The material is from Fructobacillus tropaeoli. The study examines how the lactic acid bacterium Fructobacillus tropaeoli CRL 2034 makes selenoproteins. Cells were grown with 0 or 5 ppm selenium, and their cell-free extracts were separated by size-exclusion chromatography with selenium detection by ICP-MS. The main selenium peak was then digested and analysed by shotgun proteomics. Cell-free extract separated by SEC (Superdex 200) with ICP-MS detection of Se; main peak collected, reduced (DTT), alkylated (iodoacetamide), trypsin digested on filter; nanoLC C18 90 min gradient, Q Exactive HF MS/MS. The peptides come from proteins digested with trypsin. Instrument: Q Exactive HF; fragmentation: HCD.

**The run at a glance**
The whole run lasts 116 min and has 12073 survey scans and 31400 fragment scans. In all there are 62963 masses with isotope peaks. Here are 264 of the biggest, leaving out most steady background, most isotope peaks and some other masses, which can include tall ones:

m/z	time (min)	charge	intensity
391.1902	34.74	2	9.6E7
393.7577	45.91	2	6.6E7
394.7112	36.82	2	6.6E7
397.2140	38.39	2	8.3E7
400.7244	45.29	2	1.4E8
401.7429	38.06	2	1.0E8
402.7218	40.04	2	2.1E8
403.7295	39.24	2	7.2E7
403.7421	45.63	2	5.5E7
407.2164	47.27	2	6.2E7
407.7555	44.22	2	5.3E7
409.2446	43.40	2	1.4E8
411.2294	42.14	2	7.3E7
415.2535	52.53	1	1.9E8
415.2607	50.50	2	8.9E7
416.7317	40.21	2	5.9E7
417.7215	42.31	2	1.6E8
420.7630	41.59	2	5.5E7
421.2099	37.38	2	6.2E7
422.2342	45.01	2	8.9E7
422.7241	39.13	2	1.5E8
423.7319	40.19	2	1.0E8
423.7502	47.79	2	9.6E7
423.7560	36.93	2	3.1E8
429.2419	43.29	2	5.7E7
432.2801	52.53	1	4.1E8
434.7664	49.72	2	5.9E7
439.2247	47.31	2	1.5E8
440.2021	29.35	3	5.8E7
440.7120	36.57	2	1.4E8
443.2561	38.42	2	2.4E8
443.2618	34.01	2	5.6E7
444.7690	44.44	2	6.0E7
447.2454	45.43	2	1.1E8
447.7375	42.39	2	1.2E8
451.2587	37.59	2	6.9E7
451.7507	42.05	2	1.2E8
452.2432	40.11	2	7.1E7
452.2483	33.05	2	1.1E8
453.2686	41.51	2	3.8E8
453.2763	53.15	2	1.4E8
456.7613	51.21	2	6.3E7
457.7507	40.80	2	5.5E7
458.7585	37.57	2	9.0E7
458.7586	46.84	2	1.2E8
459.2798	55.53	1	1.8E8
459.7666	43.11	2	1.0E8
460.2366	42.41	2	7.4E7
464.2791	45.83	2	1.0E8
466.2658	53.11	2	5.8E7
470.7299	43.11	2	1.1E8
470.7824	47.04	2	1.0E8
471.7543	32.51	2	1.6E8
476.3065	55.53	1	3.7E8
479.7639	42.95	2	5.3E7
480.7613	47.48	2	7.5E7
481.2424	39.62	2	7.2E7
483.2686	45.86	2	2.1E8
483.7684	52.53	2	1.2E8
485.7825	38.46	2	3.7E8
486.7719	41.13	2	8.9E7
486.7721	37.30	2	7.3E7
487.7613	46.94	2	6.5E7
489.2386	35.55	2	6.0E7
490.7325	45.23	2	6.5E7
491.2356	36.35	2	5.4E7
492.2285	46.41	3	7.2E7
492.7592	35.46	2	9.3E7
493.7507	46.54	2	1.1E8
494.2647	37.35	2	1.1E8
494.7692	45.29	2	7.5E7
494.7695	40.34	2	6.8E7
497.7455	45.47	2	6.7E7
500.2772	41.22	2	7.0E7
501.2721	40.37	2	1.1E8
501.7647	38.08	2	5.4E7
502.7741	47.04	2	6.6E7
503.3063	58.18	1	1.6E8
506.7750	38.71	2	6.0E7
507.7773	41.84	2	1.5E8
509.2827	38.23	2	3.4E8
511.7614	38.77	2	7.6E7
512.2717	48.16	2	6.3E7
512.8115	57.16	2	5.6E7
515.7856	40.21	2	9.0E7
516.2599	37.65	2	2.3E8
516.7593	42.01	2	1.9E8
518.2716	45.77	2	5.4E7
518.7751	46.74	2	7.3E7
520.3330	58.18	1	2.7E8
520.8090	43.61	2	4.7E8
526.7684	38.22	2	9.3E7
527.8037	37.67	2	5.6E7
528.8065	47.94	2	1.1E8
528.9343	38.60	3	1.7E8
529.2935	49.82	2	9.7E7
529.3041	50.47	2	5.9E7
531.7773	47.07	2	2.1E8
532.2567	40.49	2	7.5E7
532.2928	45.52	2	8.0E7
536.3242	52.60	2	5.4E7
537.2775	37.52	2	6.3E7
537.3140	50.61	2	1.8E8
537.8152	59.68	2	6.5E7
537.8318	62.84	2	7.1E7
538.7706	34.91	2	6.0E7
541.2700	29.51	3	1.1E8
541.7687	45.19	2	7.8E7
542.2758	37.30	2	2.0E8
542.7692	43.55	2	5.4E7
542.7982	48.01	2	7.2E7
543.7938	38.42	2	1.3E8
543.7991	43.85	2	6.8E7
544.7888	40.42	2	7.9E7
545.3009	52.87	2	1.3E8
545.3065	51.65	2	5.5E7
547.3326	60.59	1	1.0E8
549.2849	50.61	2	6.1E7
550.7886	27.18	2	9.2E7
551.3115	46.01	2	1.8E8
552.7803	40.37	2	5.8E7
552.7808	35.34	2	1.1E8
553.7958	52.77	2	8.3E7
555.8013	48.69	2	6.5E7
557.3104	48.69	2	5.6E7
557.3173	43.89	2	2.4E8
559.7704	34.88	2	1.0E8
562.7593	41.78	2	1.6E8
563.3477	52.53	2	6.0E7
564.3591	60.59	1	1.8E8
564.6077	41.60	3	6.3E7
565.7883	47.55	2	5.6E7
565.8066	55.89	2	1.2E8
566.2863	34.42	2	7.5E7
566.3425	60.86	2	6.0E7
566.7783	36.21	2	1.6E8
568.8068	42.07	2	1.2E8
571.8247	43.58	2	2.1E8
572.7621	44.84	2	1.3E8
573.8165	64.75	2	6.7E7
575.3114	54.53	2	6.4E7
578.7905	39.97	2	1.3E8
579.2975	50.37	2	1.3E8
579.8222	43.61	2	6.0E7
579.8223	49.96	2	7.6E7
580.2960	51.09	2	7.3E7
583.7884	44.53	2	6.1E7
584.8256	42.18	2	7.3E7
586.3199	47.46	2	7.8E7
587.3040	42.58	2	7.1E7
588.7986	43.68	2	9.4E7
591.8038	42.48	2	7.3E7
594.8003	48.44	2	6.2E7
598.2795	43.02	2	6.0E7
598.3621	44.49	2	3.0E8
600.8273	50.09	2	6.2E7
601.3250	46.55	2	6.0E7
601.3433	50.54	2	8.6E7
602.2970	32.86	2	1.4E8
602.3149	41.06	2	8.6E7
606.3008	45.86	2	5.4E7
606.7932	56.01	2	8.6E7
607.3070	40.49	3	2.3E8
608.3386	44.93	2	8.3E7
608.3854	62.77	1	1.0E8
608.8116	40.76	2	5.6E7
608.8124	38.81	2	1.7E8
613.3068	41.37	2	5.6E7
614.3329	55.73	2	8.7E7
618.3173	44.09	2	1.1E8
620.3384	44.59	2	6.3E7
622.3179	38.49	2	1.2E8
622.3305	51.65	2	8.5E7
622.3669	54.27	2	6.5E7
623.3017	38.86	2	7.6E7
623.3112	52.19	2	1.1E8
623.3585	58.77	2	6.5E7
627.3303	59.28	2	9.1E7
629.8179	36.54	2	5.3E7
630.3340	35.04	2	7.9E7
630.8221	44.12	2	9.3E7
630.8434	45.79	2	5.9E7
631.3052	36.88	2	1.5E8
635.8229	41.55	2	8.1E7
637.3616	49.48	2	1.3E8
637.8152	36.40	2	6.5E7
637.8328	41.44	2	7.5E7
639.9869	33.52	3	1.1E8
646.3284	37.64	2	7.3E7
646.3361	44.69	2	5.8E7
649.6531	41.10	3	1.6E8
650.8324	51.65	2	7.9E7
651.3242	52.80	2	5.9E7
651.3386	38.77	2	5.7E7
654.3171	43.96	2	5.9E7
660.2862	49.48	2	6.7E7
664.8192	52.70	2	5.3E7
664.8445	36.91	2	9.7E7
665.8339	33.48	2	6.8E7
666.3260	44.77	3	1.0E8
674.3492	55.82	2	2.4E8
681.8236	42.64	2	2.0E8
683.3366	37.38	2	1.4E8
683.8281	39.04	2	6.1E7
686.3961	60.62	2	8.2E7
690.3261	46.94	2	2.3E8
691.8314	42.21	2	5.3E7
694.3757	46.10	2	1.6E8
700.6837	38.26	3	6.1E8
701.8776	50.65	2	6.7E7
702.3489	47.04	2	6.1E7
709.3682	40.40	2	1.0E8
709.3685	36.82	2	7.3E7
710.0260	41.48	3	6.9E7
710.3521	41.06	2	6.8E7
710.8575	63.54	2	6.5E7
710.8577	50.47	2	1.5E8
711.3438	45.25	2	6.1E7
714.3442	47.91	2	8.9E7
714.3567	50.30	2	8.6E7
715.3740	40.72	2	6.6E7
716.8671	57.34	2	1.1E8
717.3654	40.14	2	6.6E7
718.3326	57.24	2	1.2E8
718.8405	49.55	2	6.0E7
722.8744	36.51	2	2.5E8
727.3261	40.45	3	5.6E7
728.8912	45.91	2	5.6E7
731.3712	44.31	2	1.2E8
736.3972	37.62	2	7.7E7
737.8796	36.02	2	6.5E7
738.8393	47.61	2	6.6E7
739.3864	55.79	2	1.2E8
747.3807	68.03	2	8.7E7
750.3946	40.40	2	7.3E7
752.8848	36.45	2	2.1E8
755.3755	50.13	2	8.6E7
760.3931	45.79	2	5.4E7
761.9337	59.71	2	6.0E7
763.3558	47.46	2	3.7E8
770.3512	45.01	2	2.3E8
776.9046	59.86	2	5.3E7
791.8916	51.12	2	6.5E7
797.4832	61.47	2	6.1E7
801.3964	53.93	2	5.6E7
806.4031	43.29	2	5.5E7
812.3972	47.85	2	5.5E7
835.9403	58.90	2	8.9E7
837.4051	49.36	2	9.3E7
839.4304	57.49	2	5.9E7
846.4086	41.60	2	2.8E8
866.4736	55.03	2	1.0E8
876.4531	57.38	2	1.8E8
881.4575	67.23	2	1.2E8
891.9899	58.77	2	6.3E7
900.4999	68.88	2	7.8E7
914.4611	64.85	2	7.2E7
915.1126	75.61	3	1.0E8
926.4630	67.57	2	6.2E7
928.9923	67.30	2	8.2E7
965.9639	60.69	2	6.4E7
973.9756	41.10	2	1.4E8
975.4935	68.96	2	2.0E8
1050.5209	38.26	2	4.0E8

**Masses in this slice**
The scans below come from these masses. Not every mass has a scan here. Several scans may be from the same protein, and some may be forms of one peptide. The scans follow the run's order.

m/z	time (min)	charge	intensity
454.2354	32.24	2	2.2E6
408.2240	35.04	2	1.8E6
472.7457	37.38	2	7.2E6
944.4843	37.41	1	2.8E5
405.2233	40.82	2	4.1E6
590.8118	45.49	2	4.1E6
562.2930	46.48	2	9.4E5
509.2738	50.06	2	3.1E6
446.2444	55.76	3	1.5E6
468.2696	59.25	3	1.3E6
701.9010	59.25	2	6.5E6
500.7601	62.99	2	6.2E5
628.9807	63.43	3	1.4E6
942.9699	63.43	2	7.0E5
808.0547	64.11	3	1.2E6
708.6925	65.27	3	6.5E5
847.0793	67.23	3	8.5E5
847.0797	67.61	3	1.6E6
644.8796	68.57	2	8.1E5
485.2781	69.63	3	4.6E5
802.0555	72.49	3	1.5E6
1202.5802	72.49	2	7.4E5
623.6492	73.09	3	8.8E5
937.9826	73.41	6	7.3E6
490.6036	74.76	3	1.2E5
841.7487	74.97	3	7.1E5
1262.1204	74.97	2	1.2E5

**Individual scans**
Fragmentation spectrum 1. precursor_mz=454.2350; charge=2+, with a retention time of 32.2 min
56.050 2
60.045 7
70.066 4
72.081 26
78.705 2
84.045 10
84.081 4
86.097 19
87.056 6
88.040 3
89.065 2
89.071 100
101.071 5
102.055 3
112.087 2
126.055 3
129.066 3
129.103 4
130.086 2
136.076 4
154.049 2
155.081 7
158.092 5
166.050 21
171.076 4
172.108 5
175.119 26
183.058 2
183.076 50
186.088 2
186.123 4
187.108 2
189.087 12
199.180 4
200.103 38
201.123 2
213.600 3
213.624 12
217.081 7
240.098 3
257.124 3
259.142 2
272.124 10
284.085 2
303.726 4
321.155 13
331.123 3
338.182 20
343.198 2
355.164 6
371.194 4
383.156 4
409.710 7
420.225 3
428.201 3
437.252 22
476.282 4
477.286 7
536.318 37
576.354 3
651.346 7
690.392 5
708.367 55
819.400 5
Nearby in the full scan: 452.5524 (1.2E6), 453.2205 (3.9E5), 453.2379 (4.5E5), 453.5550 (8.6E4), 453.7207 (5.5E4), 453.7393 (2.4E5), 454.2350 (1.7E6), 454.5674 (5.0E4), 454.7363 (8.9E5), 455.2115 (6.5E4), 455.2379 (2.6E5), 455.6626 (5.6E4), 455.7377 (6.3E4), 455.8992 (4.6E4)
Best match: AQGDVVYR (confidence 99%)
Peak annotations:
  175.119 y1+ +R
  338.182 y2+ +Y
  437.252 y3+ +V
  536.318 y4+ +V
  651.346 y5+ +D
  708.367 y6+ +G
  200.103 b2+ +AQ
  257.124 b3+ +G
  158.092 y1-NH3+
  321.155 y2-NH3+
  420.225 y3-NH3+
  819.400 y7-NH3+
  409.710 y7-H2O++
  183.076 b2-NH3+
  240.098 b3-NH3+
  172.108 a2+
  186.088 internal QG
  272.124 internal GDV
  371.194 internal GDVV
  72.081 imm(V)
  84.045 imm(Q-NH3)
  88.040 imm(D)
  101.071 imm(Q)
  112.087 imm(R-NH3)
  136.076 imm(Y)

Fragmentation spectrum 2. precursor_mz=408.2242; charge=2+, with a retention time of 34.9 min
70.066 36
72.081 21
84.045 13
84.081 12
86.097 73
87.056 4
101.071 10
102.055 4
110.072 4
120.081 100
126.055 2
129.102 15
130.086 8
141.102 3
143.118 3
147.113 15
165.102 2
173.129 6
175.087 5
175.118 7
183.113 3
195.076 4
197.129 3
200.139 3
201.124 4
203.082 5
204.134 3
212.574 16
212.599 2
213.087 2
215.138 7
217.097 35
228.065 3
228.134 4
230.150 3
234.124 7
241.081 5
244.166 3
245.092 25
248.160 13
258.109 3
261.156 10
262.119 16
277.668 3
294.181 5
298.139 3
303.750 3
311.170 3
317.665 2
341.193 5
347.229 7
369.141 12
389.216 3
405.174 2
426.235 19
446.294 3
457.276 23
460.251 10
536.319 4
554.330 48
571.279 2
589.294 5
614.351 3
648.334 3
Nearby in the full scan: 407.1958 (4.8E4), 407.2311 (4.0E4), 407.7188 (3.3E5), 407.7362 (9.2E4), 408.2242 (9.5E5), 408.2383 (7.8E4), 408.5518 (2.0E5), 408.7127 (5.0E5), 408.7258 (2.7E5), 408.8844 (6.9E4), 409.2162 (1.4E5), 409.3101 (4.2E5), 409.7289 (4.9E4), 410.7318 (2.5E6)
Best match: FNPPVNK (confidence 85%)
Peak annotations:
  147.113 y1+ +K
  261.156 y2+ +N
  457.276 y4+ +PV
  554.330 y5+ +P
  277.668 y5++
  262.119 b2+ +FN
  129.102 y1-H2O+
  130.086 y1-NH3+
  245.092 b2-NH3+
  234.124 a2+
  197.129 internal PV
  294.181 internal PPV
  311.170 internal PVN
  70.066 imm(P)
  72.081 imm(V)
  84.081 imm(K-NH3)
  87.056 imm(N)
  120.081 imm(F)

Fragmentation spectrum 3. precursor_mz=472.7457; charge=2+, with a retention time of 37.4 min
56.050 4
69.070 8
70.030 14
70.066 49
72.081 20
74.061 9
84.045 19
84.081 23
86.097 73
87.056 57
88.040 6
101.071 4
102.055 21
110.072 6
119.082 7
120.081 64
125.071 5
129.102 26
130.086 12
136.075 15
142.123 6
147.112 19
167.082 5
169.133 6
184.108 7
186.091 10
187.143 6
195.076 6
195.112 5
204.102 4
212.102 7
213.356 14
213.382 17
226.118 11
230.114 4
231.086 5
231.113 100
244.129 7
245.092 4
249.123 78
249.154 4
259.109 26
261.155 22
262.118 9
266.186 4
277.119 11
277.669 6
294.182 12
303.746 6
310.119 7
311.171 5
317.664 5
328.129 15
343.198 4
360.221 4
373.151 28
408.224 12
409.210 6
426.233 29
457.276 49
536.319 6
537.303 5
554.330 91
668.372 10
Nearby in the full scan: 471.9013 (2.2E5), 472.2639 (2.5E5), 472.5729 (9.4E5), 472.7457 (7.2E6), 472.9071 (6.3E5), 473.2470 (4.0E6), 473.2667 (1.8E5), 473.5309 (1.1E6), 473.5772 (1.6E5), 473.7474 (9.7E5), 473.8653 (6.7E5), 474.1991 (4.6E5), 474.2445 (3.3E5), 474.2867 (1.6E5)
Against scan 2, the neutral mass is about 129.04 Da heavier. The peaks in common include scan 2's y1+, y2+, y4+, y5+ and y5++.
Best match: EFNPPVNK (confidence 99%)
Peak annotations:
  147.112 y1+ +K
  261.155 y2+ +N
  360.221 y3+ +V
  457.276 y4+ +P
  554.330 y5+ +P
  277.669 y5++
  668.372 y6+ +N
  408.224 y7++ +F
  277.119 b2+ +EF
  129.102 y1-H2O+
  130.086 y1-NH3+
  244.129 y2-NH3+
  343.198 y3-NH3+
  537.303 y5-NH3+
  259.109 b2-H2O+
  373.151 b3-H2O+
  102.055 a1+
  249.123 a2+
  184.108 internal NP-CO
  195.112 internal PP
  212.102 internal NP
  262.118 internal FN
  294.182 internal PPV
  311.171 internal PVN
  70.066 imm(P)
  72.081 imm(V)
  84.045 imm(E-H2O)
  84.081 imm(K-NH3)
  87.056 imm(N)
  120.081 imm(F)

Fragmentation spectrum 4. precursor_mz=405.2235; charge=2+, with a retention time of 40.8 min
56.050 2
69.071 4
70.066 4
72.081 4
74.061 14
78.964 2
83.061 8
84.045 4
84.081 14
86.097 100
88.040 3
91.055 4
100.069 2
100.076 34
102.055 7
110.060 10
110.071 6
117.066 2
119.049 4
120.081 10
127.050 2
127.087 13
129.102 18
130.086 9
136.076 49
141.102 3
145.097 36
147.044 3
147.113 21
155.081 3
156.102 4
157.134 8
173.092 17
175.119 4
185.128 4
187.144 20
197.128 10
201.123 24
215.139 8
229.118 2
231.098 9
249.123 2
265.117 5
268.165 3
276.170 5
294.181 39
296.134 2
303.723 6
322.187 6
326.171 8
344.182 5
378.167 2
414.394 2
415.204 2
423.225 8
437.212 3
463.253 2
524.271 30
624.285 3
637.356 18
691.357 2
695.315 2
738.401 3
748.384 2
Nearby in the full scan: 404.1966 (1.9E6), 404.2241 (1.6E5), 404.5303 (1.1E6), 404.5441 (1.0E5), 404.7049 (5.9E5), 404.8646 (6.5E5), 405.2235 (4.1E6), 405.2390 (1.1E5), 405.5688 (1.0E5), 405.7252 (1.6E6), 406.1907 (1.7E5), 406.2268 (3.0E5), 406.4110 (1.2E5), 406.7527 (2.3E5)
Best match: ATITEFK (confidence 99%)
Peak annotations:
  147.113 y1+ +K
  294.181 y2+ +F
  423.225 y3+ +E
  524.271 y4+ +T
  637.356 y5+ +I
  738.401 y6+ +T
  173.092 b2+ +AT
  129.102 y1-H2O+
  130.086 y1-NH3+
  276.170 y2-H2O+
  155.081 b2-H2O+
  268.165 b3-H2O+
  145.097 a2+
  187.144 internal TI-CO
  197.128 internal TI-H2O
  215.139 internal TI
  231.098 internal TE
  326.171 internal ITE-H2O
  344.182 internal ITE
  378.167 internal TEF
  74.061 imm(T)
  84.045 imm(E-H2O)
  84.081 imm(K-NH3)
  86.097 imm(L/I)
  102.055 imm(E)
  120.081 imm(F)

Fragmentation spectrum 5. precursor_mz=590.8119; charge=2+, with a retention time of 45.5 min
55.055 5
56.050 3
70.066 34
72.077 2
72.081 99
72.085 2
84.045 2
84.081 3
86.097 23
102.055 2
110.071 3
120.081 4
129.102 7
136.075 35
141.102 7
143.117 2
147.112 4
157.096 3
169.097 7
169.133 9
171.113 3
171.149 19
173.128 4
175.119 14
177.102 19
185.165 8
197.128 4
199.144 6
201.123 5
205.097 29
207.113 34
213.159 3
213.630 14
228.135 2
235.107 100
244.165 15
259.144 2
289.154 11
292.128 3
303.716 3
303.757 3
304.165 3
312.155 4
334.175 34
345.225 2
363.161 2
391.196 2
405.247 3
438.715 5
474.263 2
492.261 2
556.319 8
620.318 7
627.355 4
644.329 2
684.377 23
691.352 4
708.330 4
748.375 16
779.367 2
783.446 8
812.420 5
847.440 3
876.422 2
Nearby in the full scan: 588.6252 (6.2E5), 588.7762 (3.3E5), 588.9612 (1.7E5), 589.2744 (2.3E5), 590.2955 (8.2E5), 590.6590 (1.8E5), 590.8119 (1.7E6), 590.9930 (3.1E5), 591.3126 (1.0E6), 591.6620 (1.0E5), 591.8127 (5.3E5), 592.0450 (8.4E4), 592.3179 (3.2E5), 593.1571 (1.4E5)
Best match: YAVVGAGAM[Oxidation]GLR (confidence 99%)
Peak annotations:
  175.119 y1+ +R
  345.225 y3+ +GL
  492.261 y4+ +M[Oxidation]
  620.318 y6+ +GA
  691.352 y7+ +A
  748.375 y8+ +G
  847.440 y9+ +V
  235.107 b2+ +YA
  334.175 b3+ +V
  556.319 y6-CH4SO+
  627.355 y7-CH4SO+
  684.377 y8-CH4SO+
  783.446 y9-CH4SO+
  207.113 a2+
  129.102 internal VG-CO
  143.117 internal AV-CO
  157.096 internal VG
  171.113 internal AV
  171.149 internal VV-CO
  199.144 internal VV
  228.135 internal VGA
  72.081 imm(V)
  86.097 imm(L/I)
  136.075 imm(Y)

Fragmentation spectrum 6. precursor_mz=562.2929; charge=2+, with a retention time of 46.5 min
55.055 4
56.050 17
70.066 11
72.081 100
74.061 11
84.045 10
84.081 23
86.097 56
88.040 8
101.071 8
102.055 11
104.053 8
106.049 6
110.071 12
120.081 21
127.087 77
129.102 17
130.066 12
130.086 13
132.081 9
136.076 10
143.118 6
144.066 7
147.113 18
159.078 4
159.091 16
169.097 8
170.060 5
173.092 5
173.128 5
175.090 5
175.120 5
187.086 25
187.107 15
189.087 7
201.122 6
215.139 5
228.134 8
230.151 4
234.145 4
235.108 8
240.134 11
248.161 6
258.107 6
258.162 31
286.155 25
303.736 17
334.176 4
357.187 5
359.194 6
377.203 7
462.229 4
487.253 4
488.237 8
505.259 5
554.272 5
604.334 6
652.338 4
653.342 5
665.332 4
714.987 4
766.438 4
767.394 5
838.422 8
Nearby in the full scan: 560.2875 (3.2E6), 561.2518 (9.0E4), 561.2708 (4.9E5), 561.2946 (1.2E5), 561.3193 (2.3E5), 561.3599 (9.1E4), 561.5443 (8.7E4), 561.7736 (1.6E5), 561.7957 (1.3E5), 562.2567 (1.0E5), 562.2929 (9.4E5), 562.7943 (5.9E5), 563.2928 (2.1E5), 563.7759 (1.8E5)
Best match: VWAYVQETK (confidence 99%)
Peak annotations:
  147.113 y1+ +K
  248.161 y2+ +T
  377.203 y3+ +E
  505.259 y4+ +Q
  604.334 y5+ +V
  767.394 y6+ +Y
  286.155 b2+ +VW
  129.102 y1-H2O+
  130.086 y1-NH3+
  230.151 y2-H2O+
  359.194 y3-H2O+
  487.253 y4-H2O+
  488.237 y4-NH3+
  258.162 a2+
  334.176 internal AYV
  72.081 imm(V)
  74.061 imm(T)
  84.045 imm(E-H2O)
  84.081 imm(K-NH3)
  101.071 imm(Q)
  102.055 imm(E)
  136.076 imm(Y)
  159.091 imm(W)

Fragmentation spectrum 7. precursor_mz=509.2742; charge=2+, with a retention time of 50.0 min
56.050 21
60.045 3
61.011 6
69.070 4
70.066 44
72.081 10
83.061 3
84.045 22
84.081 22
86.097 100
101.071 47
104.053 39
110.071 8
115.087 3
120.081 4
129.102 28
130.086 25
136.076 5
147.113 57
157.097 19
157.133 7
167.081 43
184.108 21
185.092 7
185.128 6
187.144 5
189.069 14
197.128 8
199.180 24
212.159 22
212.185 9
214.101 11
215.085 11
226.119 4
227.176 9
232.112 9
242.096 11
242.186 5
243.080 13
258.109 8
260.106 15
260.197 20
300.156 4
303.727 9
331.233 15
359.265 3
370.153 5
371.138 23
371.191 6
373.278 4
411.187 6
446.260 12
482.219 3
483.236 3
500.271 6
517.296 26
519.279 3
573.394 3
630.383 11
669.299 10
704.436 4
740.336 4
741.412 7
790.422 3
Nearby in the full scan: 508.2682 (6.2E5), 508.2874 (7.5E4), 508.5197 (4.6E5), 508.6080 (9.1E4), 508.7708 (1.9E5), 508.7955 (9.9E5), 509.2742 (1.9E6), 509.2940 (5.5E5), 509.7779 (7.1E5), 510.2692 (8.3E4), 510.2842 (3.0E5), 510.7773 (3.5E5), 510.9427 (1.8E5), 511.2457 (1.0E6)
Best match: QMQLADALK (confidence 99%)
Peak annotations:
  147.113 y1+ +K
  260.197 y2+ +L
  331.233 y3+ +A
  446.260 y4+ +D
  517.296 y5+ +A
  630.383 y6+ +L
  260.106 b2+ +QM
  129.102 y1-H2O+
  130.086 y1-NH3+
  242.186 y2-H2O+
  741.412 y7-NH3+
  242.096 b2-H2O+
  243.080 b2-NH3+
  370.153 b3-H2O+
  371.138 b3-NH3+
  483.236 b4-H2O+
  669.299 b6-H2O+
  740.336 b7-H2O+
  101.071 a1+
  232.112 a2+
  500.271 p-H2O++
  157.133 internal LA-CO
  185.128 internal LA
  258.109 internal ADA
  300.156 internal LAD
  371.191 internal LADA
  84.045 imm(Q-NH3)
  84.081 imm(K-NH3)
  86.097 imm(L/I)
  104.053 imm(M)

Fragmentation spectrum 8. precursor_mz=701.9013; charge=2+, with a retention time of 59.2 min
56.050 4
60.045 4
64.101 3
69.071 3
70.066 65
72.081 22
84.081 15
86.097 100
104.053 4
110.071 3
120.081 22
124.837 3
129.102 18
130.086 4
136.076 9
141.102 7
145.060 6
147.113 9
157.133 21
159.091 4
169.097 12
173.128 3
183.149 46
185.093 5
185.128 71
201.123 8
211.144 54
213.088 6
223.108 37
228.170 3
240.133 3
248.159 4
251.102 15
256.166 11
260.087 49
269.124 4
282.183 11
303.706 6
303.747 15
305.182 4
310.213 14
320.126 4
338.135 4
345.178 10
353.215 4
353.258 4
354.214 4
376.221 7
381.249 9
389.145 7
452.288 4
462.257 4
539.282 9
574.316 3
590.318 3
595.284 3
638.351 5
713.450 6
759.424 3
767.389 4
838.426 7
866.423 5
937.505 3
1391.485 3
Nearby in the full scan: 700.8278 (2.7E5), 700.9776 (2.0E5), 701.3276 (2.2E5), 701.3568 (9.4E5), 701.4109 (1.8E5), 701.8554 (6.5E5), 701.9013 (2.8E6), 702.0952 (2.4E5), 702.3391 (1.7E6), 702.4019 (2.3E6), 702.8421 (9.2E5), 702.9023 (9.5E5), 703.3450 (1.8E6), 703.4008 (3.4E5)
Best match: IAAPLVAEVYAGTK (confidence 99%)
Peak annotations:
  147.113 y1+ +K
  248.159 y2+ +T
  305.182 y3+ +G
  376.221 y4+ +A
  539.282 y5+ +Y
  638.351 y6+ +V
  767.389 y7+ +E
  838.426 y8+ +A
  937.505 y9+ +V
  574.316 y11++ +PL
  185.128 b2+ +IA
  256.166 b3+ +A
  353.215 b4+ +P
  129.102 y1-H2O+
  130.086 y1-NH3+
  157.133 a2+
  228.170 a3+
  141.102 internal AP-CO
  169.097 internal AP
  183.149 internal PL-CO
  211.144 internal PL
  240.133 internal AAP
  282.183 internal APL
  310.213 internal PLV
  381.249 internal APLV
  70.066 imm(P)
  72.081 imm(V)
  84.081 imm(K-NH3)
  86.097 imm(L/I)
  136.076 imm(Y)

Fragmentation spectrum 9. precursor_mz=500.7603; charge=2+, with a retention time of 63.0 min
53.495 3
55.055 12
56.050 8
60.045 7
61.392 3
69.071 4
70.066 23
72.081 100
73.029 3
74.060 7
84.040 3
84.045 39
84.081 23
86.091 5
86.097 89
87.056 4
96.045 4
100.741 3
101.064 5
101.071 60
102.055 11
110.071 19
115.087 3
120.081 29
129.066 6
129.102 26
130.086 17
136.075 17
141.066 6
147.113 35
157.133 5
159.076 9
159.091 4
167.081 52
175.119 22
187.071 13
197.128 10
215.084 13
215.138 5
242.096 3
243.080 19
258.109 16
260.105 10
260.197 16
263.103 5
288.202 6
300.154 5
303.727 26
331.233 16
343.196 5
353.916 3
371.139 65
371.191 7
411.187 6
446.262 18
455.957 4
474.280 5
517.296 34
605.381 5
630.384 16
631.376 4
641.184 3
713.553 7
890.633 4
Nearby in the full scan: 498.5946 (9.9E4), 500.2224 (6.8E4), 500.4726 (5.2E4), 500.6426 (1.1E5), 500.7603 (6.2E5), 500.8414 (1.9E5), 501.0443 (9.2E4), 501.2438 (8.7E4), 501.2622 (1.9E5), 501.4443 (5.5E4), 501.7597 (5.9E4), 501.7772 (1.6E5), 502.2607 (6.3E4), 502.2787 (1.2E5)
Compared with scan 7, the neutral mass is about 17.03 Da lighter. The peaks in common include scan 7's y1+, y2+, y3+, y4+, y5+ and y6+. Shifted by that mass: scan 7's b2+ to 243.080.
Best match: [Gln->pyro-Glu]-QMQLADALK (confidence 99%)
Peak annotations:
  147.113 y1+ +K
  260.197 y2+ +L
  331.233 y3+ +A
  446.262 y4+ +D
  517.296 y5+ +A
  630.384 y6+ +L
  243.080 b2+ +[Gln->pyro-Glu]-QM
  371.139 b3+ +Q
  129.102 y1-H2O+
  130.086 y1-NH3+
  84.045 a1+
  215.084 a2+
  258.109 internal ADA
  300.154 internal LAD
  371.191 internal LADA
  84.081 imm(K-NH3)
  86.097 imm(L/I)
  101.071 imm(Q)

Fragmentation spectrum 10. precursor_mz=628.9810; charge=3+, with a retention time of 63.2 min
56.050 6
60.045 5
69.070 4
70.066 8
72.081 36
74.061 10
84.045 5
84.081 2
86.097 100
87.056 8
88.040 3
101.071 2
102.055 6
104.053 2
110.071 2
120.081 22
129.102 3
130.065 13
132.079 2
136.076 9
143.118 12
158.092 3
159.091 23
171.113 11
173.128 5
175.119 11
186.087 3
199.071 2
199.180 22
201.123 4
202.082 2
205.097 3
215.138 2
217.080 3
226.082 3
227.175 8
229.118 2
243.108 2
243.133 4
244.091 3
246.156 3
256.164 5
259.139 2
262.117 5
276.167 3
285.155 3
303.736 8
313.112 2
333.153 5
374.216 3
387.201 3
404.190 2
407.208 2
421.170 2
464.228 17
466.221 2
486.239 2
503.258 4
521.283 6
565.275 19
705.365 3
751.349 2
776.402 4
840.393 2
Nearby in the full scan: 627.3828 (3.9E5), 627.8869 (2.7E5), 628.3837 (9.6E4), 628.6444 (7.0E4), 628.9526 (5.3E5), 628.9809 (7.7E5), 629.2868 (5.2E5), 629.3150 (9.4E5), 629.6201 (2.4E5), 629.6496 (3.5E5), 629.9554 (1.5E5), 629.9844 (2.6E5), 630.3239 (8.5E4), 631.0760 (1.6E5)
Best match: VAFNAVENSIATM[Oxidation]FQAR (confidence 90%)
Peak annotations:
  175.119 y1+ +R
  246.156 y2+ +A
  374.216 y3+ +Q
  521.283 y4+ +F
  171.113 b2+ +VA
  503.258 b5+ +FNA
  158.092 y1-NH3+
  705.365 y6-CH4SO+
  751.349 y6-H2O+
  776.402 y7-CH4SO+
  486.239 b5-NH3+
  143.118 a2+
  173.128 internal SI-CO
  186.087 internal NA
  201.123 internal SI
  202.082 internal NS
  226.082 internal EN-H2O
  229.118 internal VE
  244.091 internal EN
  262.117 internal FN
  285.155 internal NAV
  333.153 internal AFN
  404.190 internal AFNA
  60.045 imm(S)
  72.081 imm(V)
  74.061 imm(T)
  84.045 imm(E-H2O)
  86.097 imm(L/I)
  87.056 imm(N)
  101.071 imm(Q)
  102.055 imm(E)
  104.053 imm(M)
  120.081 imm(F)

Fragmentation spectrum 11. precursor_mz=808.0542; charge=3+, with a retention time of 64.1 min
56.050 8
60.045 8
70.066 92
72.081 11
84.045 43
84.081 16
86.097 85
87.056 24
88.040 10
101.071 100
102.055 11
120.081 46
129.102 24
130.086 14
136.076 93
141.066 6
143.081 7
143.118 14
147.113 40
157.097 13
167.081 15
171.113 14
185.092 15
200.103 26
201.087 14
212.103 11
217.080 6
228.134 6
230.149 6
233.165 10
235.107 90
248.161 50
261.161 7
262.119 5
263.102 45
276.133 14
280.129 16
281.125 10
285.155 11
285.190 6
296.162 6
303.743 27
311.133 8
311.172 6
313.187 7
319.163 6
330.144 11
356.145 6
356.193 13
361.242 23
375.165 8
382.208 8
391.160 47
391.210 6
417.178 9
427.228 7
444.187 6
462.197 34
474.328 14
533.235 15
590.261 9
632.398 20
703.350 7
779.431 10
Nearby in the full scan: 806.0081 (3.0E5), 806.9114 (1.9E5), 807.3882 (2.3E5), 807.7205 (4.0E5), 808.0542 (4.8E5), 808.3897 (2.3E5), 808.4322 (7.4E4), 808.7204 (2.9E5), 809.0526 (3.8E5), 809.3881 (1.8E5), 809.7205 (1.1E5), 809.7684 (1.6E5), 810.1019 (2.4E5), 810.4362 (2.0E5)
Best match: DFQAAGLNPSYSENFM[Oxidation]GTLLTK isolated at M+2 (confidence 95%)
Peak annotations:
  147.113 y1+ +K
  248.161 y2+ +T
  361.242 y3+ +L
  474.328 y4+ +L
  632.398 y6+ +GT
  779.431 y7+ +M[Oxidation]
  263.102 b2+ +DF
  391.160 b3+ +Q
  462.197 b4+ +A
  533.235 b5+ +A
  590.261 b6+ +G
  129.102 y1-H2O+
  130.086 y1-NH3+
  230.149 y2-H2O+
  444.187 b4-H2O+
  88.040 a1+
  235.107 a2+
  143.081 internal AA
  143.118 internal GL-CO
  157.097 internal PS-CO
  167.081 internal PS-H2O
  171.113 internal GL
  185.092 internal PS
  200.103 internal QA
  212.103 internal NP
  217.080 internal SE
  228.134 internal LN
  262.119 internal NF
  276.133 internal FQ
  285.155 internal GLN
  313.187 internal AAGL
  356.193 internal AGLN
  382.208 internal GLNP
  60.045 imm(S)
  70.066 imm(P)
  84.045 imm(E-H2O)
  84.081 imm(K-NH3)
  86.097 imm(L/I)
  87.056 imm(N)
  101.071 imm(Q)
  102.055 imm(E)
  120.081 imm(F)
  136.076 imm(Y)

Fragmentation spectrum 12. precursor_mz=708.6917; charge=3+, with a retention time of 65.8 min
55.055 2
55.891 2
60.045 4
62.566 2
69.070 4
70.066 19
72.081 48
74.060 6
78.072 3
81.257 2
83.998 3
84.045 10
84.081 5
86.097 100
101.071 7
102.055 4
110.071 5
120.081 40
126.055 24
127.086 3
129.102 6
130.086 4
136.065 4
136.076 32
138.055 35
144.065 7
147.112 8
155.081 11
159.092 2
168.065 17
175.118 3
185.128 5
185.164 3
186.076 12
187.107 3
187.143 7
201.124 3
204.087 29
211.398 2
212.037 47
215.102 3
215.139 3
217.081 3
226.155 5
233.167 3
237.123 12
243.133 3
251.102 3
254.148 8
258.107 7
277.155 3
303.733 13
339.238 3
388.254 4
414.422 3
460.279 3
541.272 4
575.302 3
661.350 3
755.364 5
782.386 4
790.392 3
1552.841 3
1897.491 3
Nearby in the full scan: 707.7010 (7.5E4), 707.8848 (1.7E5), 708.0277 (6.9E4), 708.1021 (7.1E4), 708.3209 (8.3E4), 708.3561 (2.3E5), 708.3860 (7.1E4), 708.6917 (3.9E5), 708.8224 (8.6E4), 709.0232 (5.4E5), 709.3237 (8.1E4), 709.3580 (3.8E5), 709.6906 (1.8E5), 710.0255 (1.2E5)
Best match: GRPTEVDYINGYLADLAEK (confidence 90%)
Peak annotations:
  147.112 y1+ +K
  74.060 y1++
  460.279 y4+ +LAE
  575.302 y5+ +D
  541.272 b5+
  755.364 b7+ +VD
  129.102 y1-H2O+
  130.086 y1-NH3+
  70.066 imm(P)
  72.081 imm(V)
  84.045 imm(E-H2O)
  84.081 imm(K-NH3)
  86.097 imm(L/I)
  102.055 imm(E)
  136.076 imm(Y)

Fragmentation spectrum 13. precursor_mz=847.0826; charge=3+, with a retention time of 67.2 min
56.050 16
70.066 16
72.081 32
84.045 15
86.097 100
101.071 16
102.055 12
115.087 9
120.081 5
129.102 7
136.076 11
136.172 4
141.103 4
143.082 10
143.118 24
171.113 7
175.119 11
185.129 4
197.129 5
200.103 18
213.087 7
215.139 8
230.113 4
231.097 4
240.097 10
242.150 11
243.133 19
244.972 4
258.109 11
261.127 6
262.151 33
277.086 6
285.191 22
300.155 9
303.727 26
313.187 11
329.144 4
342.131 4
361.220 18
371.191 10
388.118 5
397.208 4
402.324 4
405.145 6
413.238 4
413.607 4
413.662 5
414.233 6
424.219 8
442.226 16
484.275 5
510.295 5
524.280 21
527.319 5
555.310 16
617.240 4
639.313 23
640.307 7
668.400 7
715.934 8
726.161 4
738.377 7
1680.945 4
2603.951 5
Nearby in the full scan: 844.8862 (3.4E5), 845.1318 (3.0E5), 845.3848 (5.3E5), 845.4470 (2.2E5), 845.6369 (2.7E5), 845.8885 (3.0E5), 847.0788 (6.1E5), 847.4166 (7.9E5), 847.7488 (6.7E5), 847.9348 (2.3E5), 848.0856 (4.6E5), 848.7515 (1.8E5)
Best match: AAGIELIETEQEM[Oxidation]LEQVDYVSR (confidence 99%)
Peak annotations:
  175.119 y1+ +R
  262.151 y2+ +S
  361.220 y3+ +V
  524.280 y4+ +Y
  639.313 y5+ +D
  738.377 y6+ +V
  143.082 b2+ +AA
  200.103 b3+ +G
  313.187 b4+ +I
  442.226 b5+ +E
  555.310 b6+ +L
  668.400 b7+ +I
  424.219 b5-H2O+
  115.087 a2+
  285.191 a4+
  414.233 a5+
  527.319 a6+
  143.118 internal GI-CO
  171.113 internal GI
  213.087 internal ET-H2O
  215.139 internal IE-CO
  230.113 internal EQ-CO
  231.097 internal ET
  240.097 internal EQ-H2O
  242.150 internal AGI
  243.133 internal IE
  258.109 internal EQ
  261.127 internal M[Oxidation]L
  277.086 internal EM[Oxidation]
  300.155 internal GIE
  371.191 internal LEQ
  405.145 internal QEM[Oxidation]
  413.238 internal GIEL
  72.081 imm(V)
  84.045 imm(E-H2O)
  86.097 imm(L/I)
  101.071 imm(Q)
  102.055 imm(E)
  136.076 imm(Y)

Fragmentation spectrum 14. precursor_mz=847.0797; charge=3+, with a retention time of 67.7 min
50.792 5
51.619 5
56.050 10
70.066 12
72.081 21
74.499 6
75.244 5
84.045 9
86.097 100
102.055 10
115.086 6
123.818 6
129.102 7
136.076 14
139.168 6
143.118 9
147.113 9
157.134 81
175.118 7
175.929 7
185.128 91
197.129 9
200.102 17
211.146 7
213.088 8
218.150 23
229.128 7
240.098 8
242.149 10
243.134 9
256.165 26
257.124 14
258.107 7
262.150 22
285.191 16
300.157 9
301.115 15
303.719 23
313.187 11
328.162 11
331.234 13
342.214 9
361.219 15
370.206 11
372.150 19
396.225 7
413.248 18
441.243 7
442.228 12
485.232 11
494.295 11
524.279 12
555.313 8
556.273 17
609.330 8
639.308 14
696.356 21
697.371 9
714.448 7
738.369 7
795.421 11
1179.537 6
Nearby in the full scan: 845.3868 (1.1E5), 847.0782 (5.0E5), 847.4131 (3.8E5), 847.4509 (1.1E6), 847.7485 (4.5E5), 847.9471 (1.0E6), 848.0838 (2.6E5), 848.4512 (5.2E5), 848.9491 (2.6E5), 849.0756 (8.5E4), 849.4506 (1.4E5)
Same precursor as scan 13 and at about the same time. The peaks in common include that scan's b5+, b6+, y1+, y2+, y3+, y4+, y5+ and y6+.
Best match: AAGIELIETEQEM[Oxidation]LEQVDYVSR (confidence 90%)
Peak annotations:
  175.118 y1+ +R
  262.150 y2+ +S
  361.219 y3+ +V
  524.279 y4+ +Y
  639.308 y5+ +D
  738.369 y6+ +V
  200.102 b3+ +AAG
  313.187 b4+ +I
  442.228 b5+ +E
  555.313 b6+ +L
  115.086 a2+
  285.191 a4+
  242.149 internal AGI
  300.157 internal GIE
  72.081 imm(V)
  84.045 imm(E-H2O)
  86.097 imm(L/I)
  102.055 imm(E)
  136.076 imm(Y)
Apparently also in the isolation window: ALAGGADLVMVSDYLAK, charge 2, m/z 847.45; its peaks: y1+ 147.113, b2+ 185.128, y2+ 218.150, b3+ 256.165, y3+ 331.234, b5+ 370.206, b6+ 441.243, y4+ 494.295, b7+ 556.273, y6+ 696.356, y7+ 795.421

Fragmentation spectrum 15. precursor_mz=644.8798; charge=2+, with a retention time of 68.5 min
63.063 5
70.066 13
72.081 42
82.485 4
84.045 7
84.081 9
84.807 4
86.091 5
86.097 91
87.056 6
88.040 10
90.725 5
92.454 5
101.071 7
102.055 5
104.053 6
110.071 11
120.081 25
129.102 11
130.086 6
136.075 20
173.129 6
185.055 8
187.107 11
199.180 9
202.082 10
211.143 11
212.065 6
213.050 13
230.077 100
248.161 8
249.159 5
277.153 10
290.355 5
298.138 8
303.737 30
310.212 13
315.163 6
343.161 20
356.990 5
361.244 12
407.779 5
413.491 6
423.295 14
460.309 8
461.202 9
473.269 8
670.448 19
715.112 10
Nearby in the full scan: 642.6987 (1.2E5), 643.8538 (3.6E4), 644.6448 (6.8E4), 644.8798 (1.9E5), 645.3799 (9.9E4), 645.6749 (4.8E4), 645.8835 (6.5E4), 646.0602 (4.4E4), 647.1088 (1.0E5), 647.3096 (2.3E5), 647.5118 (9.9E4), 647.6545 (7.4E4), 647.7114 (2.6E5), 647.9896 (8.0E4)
Best match: DNIYLPLVLTK (confidence 99%)
Peak annotations:
  248.161 y2+ +TK
  361.244 y3+ +L
  460.309 y4+ +V
  670.448 y6+ +PL
  230.077 b2+ +DN
  343.161 b3+ +I
  129.102 y1-H2O+
  130.086 y1-NH3+
  212.065 b2-H2O+
  213.050 b2-NH3+
  88.040 a1+
  202.082 a2+
  315.163 a3+
  211.143 internal LP
  249.159 internal IY-CO
  277.153 internal IY
  310.212 internal PLV
  423.295 internal LPLV
  70.066 imm(P)
  72.081 imm(V)
  84.081 imm(K-NH3)
  86.097 imm(L/I)
  87.056 imm(N)
  136.075 imm(Y)

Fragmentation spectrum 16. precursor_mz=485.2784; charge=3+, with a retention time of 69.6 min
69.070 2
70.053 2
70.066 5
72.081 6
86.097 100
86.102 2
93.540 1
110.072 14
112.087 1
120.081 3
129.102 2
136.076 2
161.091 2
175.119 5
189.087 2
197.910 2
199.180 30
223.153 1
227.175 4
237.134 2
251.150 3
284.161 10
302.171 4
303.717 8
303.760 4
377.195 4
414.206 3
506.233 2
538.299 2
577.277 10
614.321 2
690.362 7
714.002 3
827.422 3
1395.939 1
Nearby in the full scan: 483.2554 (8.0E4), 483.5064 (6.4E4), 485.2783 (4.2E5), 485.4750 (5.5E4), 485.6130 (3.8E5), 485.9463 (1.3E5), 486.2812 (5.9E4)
Best match: LITSLVHLAEAMR (confidence 99%)
Peak annotations:
  175.119 y1+ +R
  377.195 y3+ +AM
  506.233 y4+ +E
  577.277 y5+ +A
  690.362 y6+ +L
  827.422 y7+ +H
  414.206 y7++
  614.321 y11++
  227.175 b2+ +LI
  199.180 a2+
  161.091 internal TS-CO
  189.087 internal TS
  223.153 internal HL-CO
  237.134 internal VH
  251.150 internal HL
  284.161 internal ITS-H2O
  302.171 internal ITS
  72.081 imm(V)
  86.097 imm(L/I)
  110.072 imm(H)
  112.087 imm(R-NH3)

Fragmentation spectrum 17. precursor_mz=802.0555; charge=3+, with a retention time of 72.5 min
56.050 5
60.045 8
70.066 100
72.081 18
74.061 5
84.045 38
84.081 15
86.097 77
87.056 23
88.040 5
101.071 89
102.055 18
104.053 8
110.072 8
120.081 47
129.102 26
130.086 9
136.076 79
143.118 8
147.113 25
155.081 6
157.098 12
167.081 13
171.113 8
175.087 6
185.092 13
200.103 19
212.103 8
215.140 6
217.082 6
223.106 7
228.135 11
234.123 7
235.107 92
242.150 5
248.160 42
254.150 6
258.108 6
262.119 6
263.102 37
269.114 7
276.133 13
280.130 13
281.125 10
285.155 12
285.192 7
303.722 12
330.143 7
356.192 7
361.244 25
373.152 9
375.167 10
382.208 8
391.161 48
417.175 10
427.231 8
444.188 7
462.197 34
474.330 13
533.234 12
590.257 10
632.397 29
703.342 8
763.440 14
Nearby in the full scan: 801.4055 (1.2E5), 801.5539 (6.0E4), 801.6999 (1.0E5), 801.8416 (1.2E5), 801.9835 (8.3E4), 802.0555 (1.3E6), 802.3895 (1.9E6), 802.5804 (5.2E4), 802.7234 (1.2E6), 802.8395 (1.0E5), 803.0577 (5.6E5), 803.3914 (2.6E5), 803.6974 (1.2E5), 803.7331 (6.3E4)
Best match: DFQAAGLNPSYSENFMGTLLTK (confidence 99%)
Peak annotations:
  147.113 y1+ +K
  74.061 y1++
  248.160 y2+ +T
  361.244 y3+ +L
  474.330 y4+ +L
  632.397 y6+ +GT
  763.440 y7+ +M
  263.102 b2+ +DF
  391.161 b3+ +Q
  462.197 b4+ +A
  533.234 b5+ +A
  590.257 b6+ +G
  703.342 b7+ +L
  129.102 y1-H2O+
  130.086 y1-NH3+
  373.152 b3-H2O+
  444.188 b4-H2O+
  88.040 a1+
  235.107 a2+
  143.118 internal GL-CO
  157.098 internal PS-CO
  167.081 internal PS-H2O
  171.113 internal GL
  185.092 internal PS
  200.103 internal QA
  212.103 internal NP
  215.140 internal TL
  217.082 internal SE
  228.135 internal LN
  234.123 internal NF-CO
  242.150 internal AGL
  262.119 internal NF
  276.133 internal FQ
  285.155 internal GLN
  356.192 internal AGLN
  382.208 internal GLNP
  60.045 imm(S)
  70.066 imm(P)
  84.045 imm(E-H2O)
  84.081 imm(K-NH3)
  86.097 imm(L/I)
  87.056 imm(N)
  101.071 imm(Q)
  102.055 imm(E)
  104.053 imm(M)
  120.081 imm(F)
  136.076 imm(Y)

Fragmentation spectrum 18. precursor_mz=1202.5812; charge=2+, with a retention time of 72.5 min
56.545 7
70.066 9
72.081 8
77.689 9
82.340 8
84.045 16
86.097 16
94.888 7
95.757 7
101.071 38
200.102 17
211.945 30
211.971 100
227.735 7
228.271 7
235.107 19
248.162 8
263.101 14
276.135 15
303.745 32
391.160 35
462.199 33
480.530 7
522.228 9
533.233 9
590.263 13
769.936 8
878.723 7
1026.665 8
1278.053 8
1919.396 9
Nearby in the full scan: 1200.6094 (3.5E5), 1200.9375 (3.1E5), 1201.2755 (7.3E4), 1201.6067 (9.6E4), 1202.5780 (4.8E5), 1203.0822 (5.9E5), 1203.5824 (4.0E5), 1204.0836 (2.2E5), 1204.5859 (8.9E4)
The same neutral mass as scan 17, at another charge and at about the same time. Shared peaks include that scan's b2+, b3+, b4+, b5+, b6+ and y2+.
Best match: DFQAAGLNPSYSENFMGTLLTK (confidence 90%)
Peak annotations:
  248.162 y2+ +TK
  263.101 b2+ +DF
  391.160 b3+ +Q
  462.199 b4+ +A
  533.233 b5+ +A
  590.263 b6+ +G
  235.107 a2+
  200.102 internal AAG
  70.066 imm(P)
  84.045 imm(E-H2O)
  86.097 imm(L/I)
  101.071 imm(Q)

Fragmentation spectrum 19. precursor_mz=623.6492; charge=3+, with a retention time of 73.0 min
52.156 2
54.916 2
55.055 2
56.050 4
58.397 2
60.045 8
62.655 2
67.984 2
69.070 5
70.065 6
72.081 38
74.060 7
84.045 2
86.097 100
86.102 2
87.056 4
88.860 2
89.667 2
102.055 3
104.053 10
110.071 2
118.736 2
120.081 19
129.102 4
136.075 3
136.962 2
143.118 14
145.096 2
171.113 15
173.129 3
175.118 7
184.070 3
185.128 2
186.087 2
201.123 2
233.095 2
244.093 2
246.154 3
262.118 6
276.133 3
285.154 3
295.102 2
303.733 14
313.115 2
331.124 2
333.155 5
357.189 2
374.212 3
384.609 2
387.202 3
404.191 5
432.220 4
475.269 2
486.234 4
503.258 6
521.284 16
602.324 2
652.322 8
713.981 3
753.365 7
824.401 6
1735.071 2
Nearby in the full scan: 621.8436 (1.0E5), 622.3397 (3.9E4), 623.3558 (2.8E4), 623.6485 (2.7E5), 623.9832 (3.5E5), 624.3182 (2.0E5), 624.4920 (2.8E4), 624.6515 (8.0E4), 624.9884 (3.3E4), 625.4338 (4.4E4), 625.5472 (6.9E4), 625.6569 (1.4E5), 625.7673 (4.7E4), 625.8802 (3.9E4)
Compared with scan 10, the neutral mass is about 16.00 Da lighter. The peaks in common include scan 10's b2+, b5+, y1+, y2+, y3+ and y4+.
Best match: VAFNAVENSIATMFQAR (confidence 99%)
Peak annotations:
  175.118 y1+ +R
  246.154 y2+ +A
  374.212 y3+ +Q
  521.284 y4+ +F
  652.322 y5+ +M
  753.365 y6+ +T
  824.401 y7+ +A
  171.113 b2+ +VA
  432.220 b4+ +FN
  503.258 b5+ +A
  602.324 b6+ +V
  357.189 y3-NH3+
  404.191 y7-NH3++
  486.234 b5-NH3+
  143.118 a2+
  173.129 internal SI-CO
  185.128 internal IA
  186.087 internal NA
  201.123 internal SI
  233.095 internal TM
  244.093 internal EN
  262.118 internal FN
  276.133 internal FQ
  285.154 internal NAV
  313.115 internal ENS-H2O
  331.124 internal ENS
  333.155 internal AFN
  60.045 imm(S)
  72.081 imm(V)
  74.060 imm(T)
  84.045 imm(E-H2O)
  86.097 imm(L/I)
  87.056 imm(N)
  102.055 imm(E)
  104.053 imm(M)
  120.081 imm(F)

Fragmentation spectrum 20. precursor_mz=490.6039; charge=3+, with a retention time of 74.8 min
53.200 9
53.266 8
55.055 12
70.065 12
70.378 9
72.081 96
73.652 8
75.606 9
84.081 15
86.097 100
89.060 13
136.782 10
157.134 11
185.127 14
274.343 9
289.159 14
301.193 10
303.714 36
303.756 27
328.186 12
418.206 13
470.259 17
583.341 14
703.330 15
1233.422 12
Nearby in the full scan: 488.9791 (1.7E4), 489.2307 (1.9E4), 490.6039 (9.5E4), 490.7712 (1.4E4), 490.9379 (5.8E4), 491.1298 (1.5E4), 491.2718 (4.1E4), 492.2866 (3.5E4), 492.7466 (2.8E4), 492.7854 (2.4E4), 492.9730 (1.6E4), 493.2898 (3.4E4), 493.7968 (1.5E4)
Best match: LDVLAALADVAENR (confidence 90%)
Peak annotations:
  289.159 y2+ +NR
  418.206 y3+ +E
  703.330 y6+ +DVA
  328.186 b3+ +LDV
  583.341 b6+ +LAA
  157.134 internal LA-CO
  185.127 internal LA
  72.081 imm(V)
  86.097 imm(L/I)

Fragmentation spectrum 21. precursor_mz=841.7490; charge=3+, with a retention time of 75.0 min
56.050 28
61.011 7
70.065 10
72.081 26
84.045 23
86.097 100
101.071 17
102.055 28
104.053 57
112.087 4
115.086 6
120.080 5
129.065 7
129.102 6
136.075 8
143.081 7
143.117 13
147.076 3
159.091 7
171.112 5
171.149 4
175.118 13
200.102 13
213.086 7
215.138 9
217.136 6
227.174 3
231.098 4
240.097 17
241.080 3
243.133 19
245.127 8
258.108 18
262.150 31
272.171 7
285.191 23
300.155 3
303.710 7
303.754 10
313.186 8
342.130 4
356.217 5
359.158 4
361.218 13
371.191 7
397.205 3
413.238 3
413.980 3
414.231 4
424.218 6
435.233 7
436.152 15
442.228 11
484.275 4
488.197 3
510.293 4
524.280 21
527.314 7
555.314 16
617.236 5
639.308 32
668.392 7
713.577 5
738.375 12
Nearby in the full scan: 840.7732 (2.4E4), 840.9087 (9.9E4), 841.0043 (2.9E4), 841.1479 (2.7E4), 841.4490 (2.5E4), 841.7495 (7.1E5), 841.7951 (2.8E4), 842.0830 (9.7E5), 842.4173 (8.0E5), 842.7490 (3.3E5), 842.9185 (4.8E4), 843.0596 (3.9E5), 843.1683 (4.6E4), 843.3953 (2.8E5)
Compared with scan 14, the neutral mass is about 15.99 Da lighter. Recurring here: scan 14's b5+, b6+, y1+, y2+, y3+, y4+, y5+ and y6+.
Best match: AAGIELIETEQEMLEQVDYVSR (confidence 99%)
Peak annotations:
  175.118 y1+ +R
  262.150 y2+ +S
  361.218 y3+ +V
  524.280 y4+ +Y
  639.308 y5+ +D
  738.375 y6+ +V
  143.081 b2+ +AA
  200.102 b3+ +G
  313.186 b4+ +I
  442.228 b5+ +E
  555.314 b6+ +L
  668.392 b7+ +I
  424.218 b5-H2O+
  115.086 a2+
  285.191 a4+
  414.231 a5+
  527.314 a6+
  129.065 internal AG
  143.117 internal GI-CO
  171.112 internal GI
  213.086 internal ET-H2O
  215.138 internal IE-CO
  227.174 internal LI
  231.098 internal ET
  240.097 internal EQ-H2O
  243.133 internal IE
  258.108 internal EQ
  300.155 internal GIE
  356.217 internal IEL
  359.158 internal TEQ
  371.191 internal LEQ
  413.238 internal GIEL
  488.197 internal ETEQ
  72.081 imm(V)
  84.045 imm(E-H2O)
  86.097 imm(L/I)
  101.071 imm(Q)
  102.055 imm(E)
  104.053 imm(M)
  112.087 imm(R-NH3)
  136.075 imm(Y)

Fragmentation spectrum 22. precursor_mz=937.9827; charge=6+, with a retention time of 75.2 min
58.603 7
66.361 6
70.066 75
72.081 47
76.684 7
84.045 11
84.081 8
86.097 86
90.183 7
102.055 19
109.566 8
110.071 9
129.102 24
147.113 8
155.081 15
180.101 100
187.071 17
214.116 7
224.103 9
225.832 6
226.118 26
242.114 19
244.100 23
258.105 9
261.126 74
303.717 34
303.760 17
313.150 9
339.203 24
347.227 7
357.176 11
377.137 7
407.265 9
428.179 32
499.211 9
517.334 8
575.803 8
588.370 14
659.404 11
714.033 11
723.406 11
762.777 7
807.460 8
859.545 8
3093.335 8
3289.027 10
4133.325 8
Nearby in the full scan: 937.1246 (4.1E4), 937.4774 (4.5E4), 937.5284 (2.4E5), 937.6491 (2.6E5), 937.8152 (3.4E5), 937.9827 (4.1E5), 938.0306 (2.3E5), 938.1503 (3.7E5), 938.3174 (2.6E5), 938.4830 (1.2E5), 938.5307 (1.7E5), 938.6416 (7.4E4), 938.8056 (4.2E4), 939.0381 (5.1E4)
Best match: unknown

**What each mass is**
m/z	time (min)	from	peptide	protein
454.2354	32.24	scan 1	AQGDVVYR	2-dehydropantoate 2-reductase (A0A3F3H0X3)
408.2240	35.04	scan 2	FNPPVNK	2-dehydropantoate 2-reductase (A0A3F3H0X3)
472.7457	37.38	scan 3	EFNPPVNK	2-dehydropantoate 2-reductase (A0A3F3H0X3)
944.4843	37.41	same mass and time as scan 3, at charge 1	EFNPPVNK	2-dehydropantoate 2-reductase (A0A3F3H0X3)
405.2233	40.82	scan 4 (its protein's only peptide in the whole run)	ATITEFK	Uncharacterized protein (A0A3F3GZV6) (rests on one peptide)
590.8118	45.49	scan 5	YAVVGAGAM[Oxidation]GLR	2-dehydropantoate 2-reductase (A0A3F3H0X3)
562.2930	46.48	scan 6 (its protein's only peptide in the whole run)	VWAYVQETK	DUF2785 domain-containing protein (A0A3F3GZ42) (rests on one peptide)
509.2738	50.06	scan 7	QMQLADALK	2-dehydropantoate 2-reductase (A0A3F3H0X3)
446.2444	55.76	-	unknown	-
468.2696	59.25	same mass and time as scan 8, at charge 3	IAAPLVAEVYAGTK	2-dehydropantoate 2-reductase (A0A3F3H0X3)
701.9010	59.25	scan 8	IAAPLVAEVYAGTK	2-dehydropantoate 2-reductase (A0A3F3H0X3)
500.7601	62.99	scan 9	[Gln->pyro-Glu]-QMQLADALK	2-dehydropantoate 2-reductase (A0A3F3H0X3)
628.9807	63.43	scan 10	VAFNAVENSIATM[Oxidation]FQAR	2-dehydropantoate 2-reductase (A0A3F3H0X3)
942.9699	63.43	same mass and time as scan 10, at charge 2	VAFNAVENSIATM[Oxidation]FQAR	2-dehydropantoate 2-reductase (A0A3F3H0X3)
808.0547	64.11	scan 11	DFQAAGLNPSYSENFM[Oxidation]GTLLTK isolated at M+2	2-dehydropantoate 2-reductase (A0A3F3H0X3)
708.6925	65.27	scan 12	GRPTEVDYINGYLADLAEK	2-dehydropantoate 2-reductase (A0A3F3H0X3)
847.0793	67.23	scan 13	AAGIELIETEQEM[Oxidation]LEQVDYVSR	2-dehydropantoate 2-reductase (A0A3F3H0X3)
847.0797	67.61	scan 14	AAGIELIETEQEM[Oxidation]LEQVDYVSR	2-dehydropantoate 2-reductase (A0A3F3H0X3)
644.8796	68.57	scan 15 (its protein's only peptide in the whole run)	DNIYLPLVLTK	ysaC (rests on one peptide)
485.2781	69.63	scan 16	LITSLVHLAEAMR	2-dehydropantoate 2-reductase (A0A3F3H0X3)
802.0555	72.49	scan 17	DFQAAGLNPSYSENFMGTLLTK	2-dehydropantoate 2-reductase (A0A3F3H0X3)
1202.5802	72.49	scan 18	DFQAAGLNPSYSENFMGTLLTK	2-dehydropantoate 2-reductase (A0A3F3H0X3)
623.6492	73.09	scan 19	VAFNAVENSIATMFQAR	2-dehydropantoate 2-reductase (A0A3F3H0X3)
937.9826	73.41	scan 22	unknown	-
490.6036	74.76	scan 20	LDVLAALADVAENR	mutS
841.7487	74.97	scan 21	AAGIELIETEQEMLEQVDYVSR	2-dehydropantoate 2-reductase (A0A3F3H0X3)
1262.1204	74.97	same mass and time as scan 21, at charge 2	AAGIELIETEQEMLEQVDYVSR	2-dehydropantoate 2-reductase (A0A3F3H0X3)

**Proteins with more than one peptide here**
- Scans 1, 2, 3, 5, 7, 8, 9, 10, 11, 12, 13, 14, 16, 17, 18, 19 and 21: 11 peptides of 2-dehydropantoate 2-reductase (FTRO_0070590, A0A3F3H0X3). These scans cover residues 3-14, 42-49, 82-90, 168-206, 220-255, 272-290 and 300-320 of its 326 residues.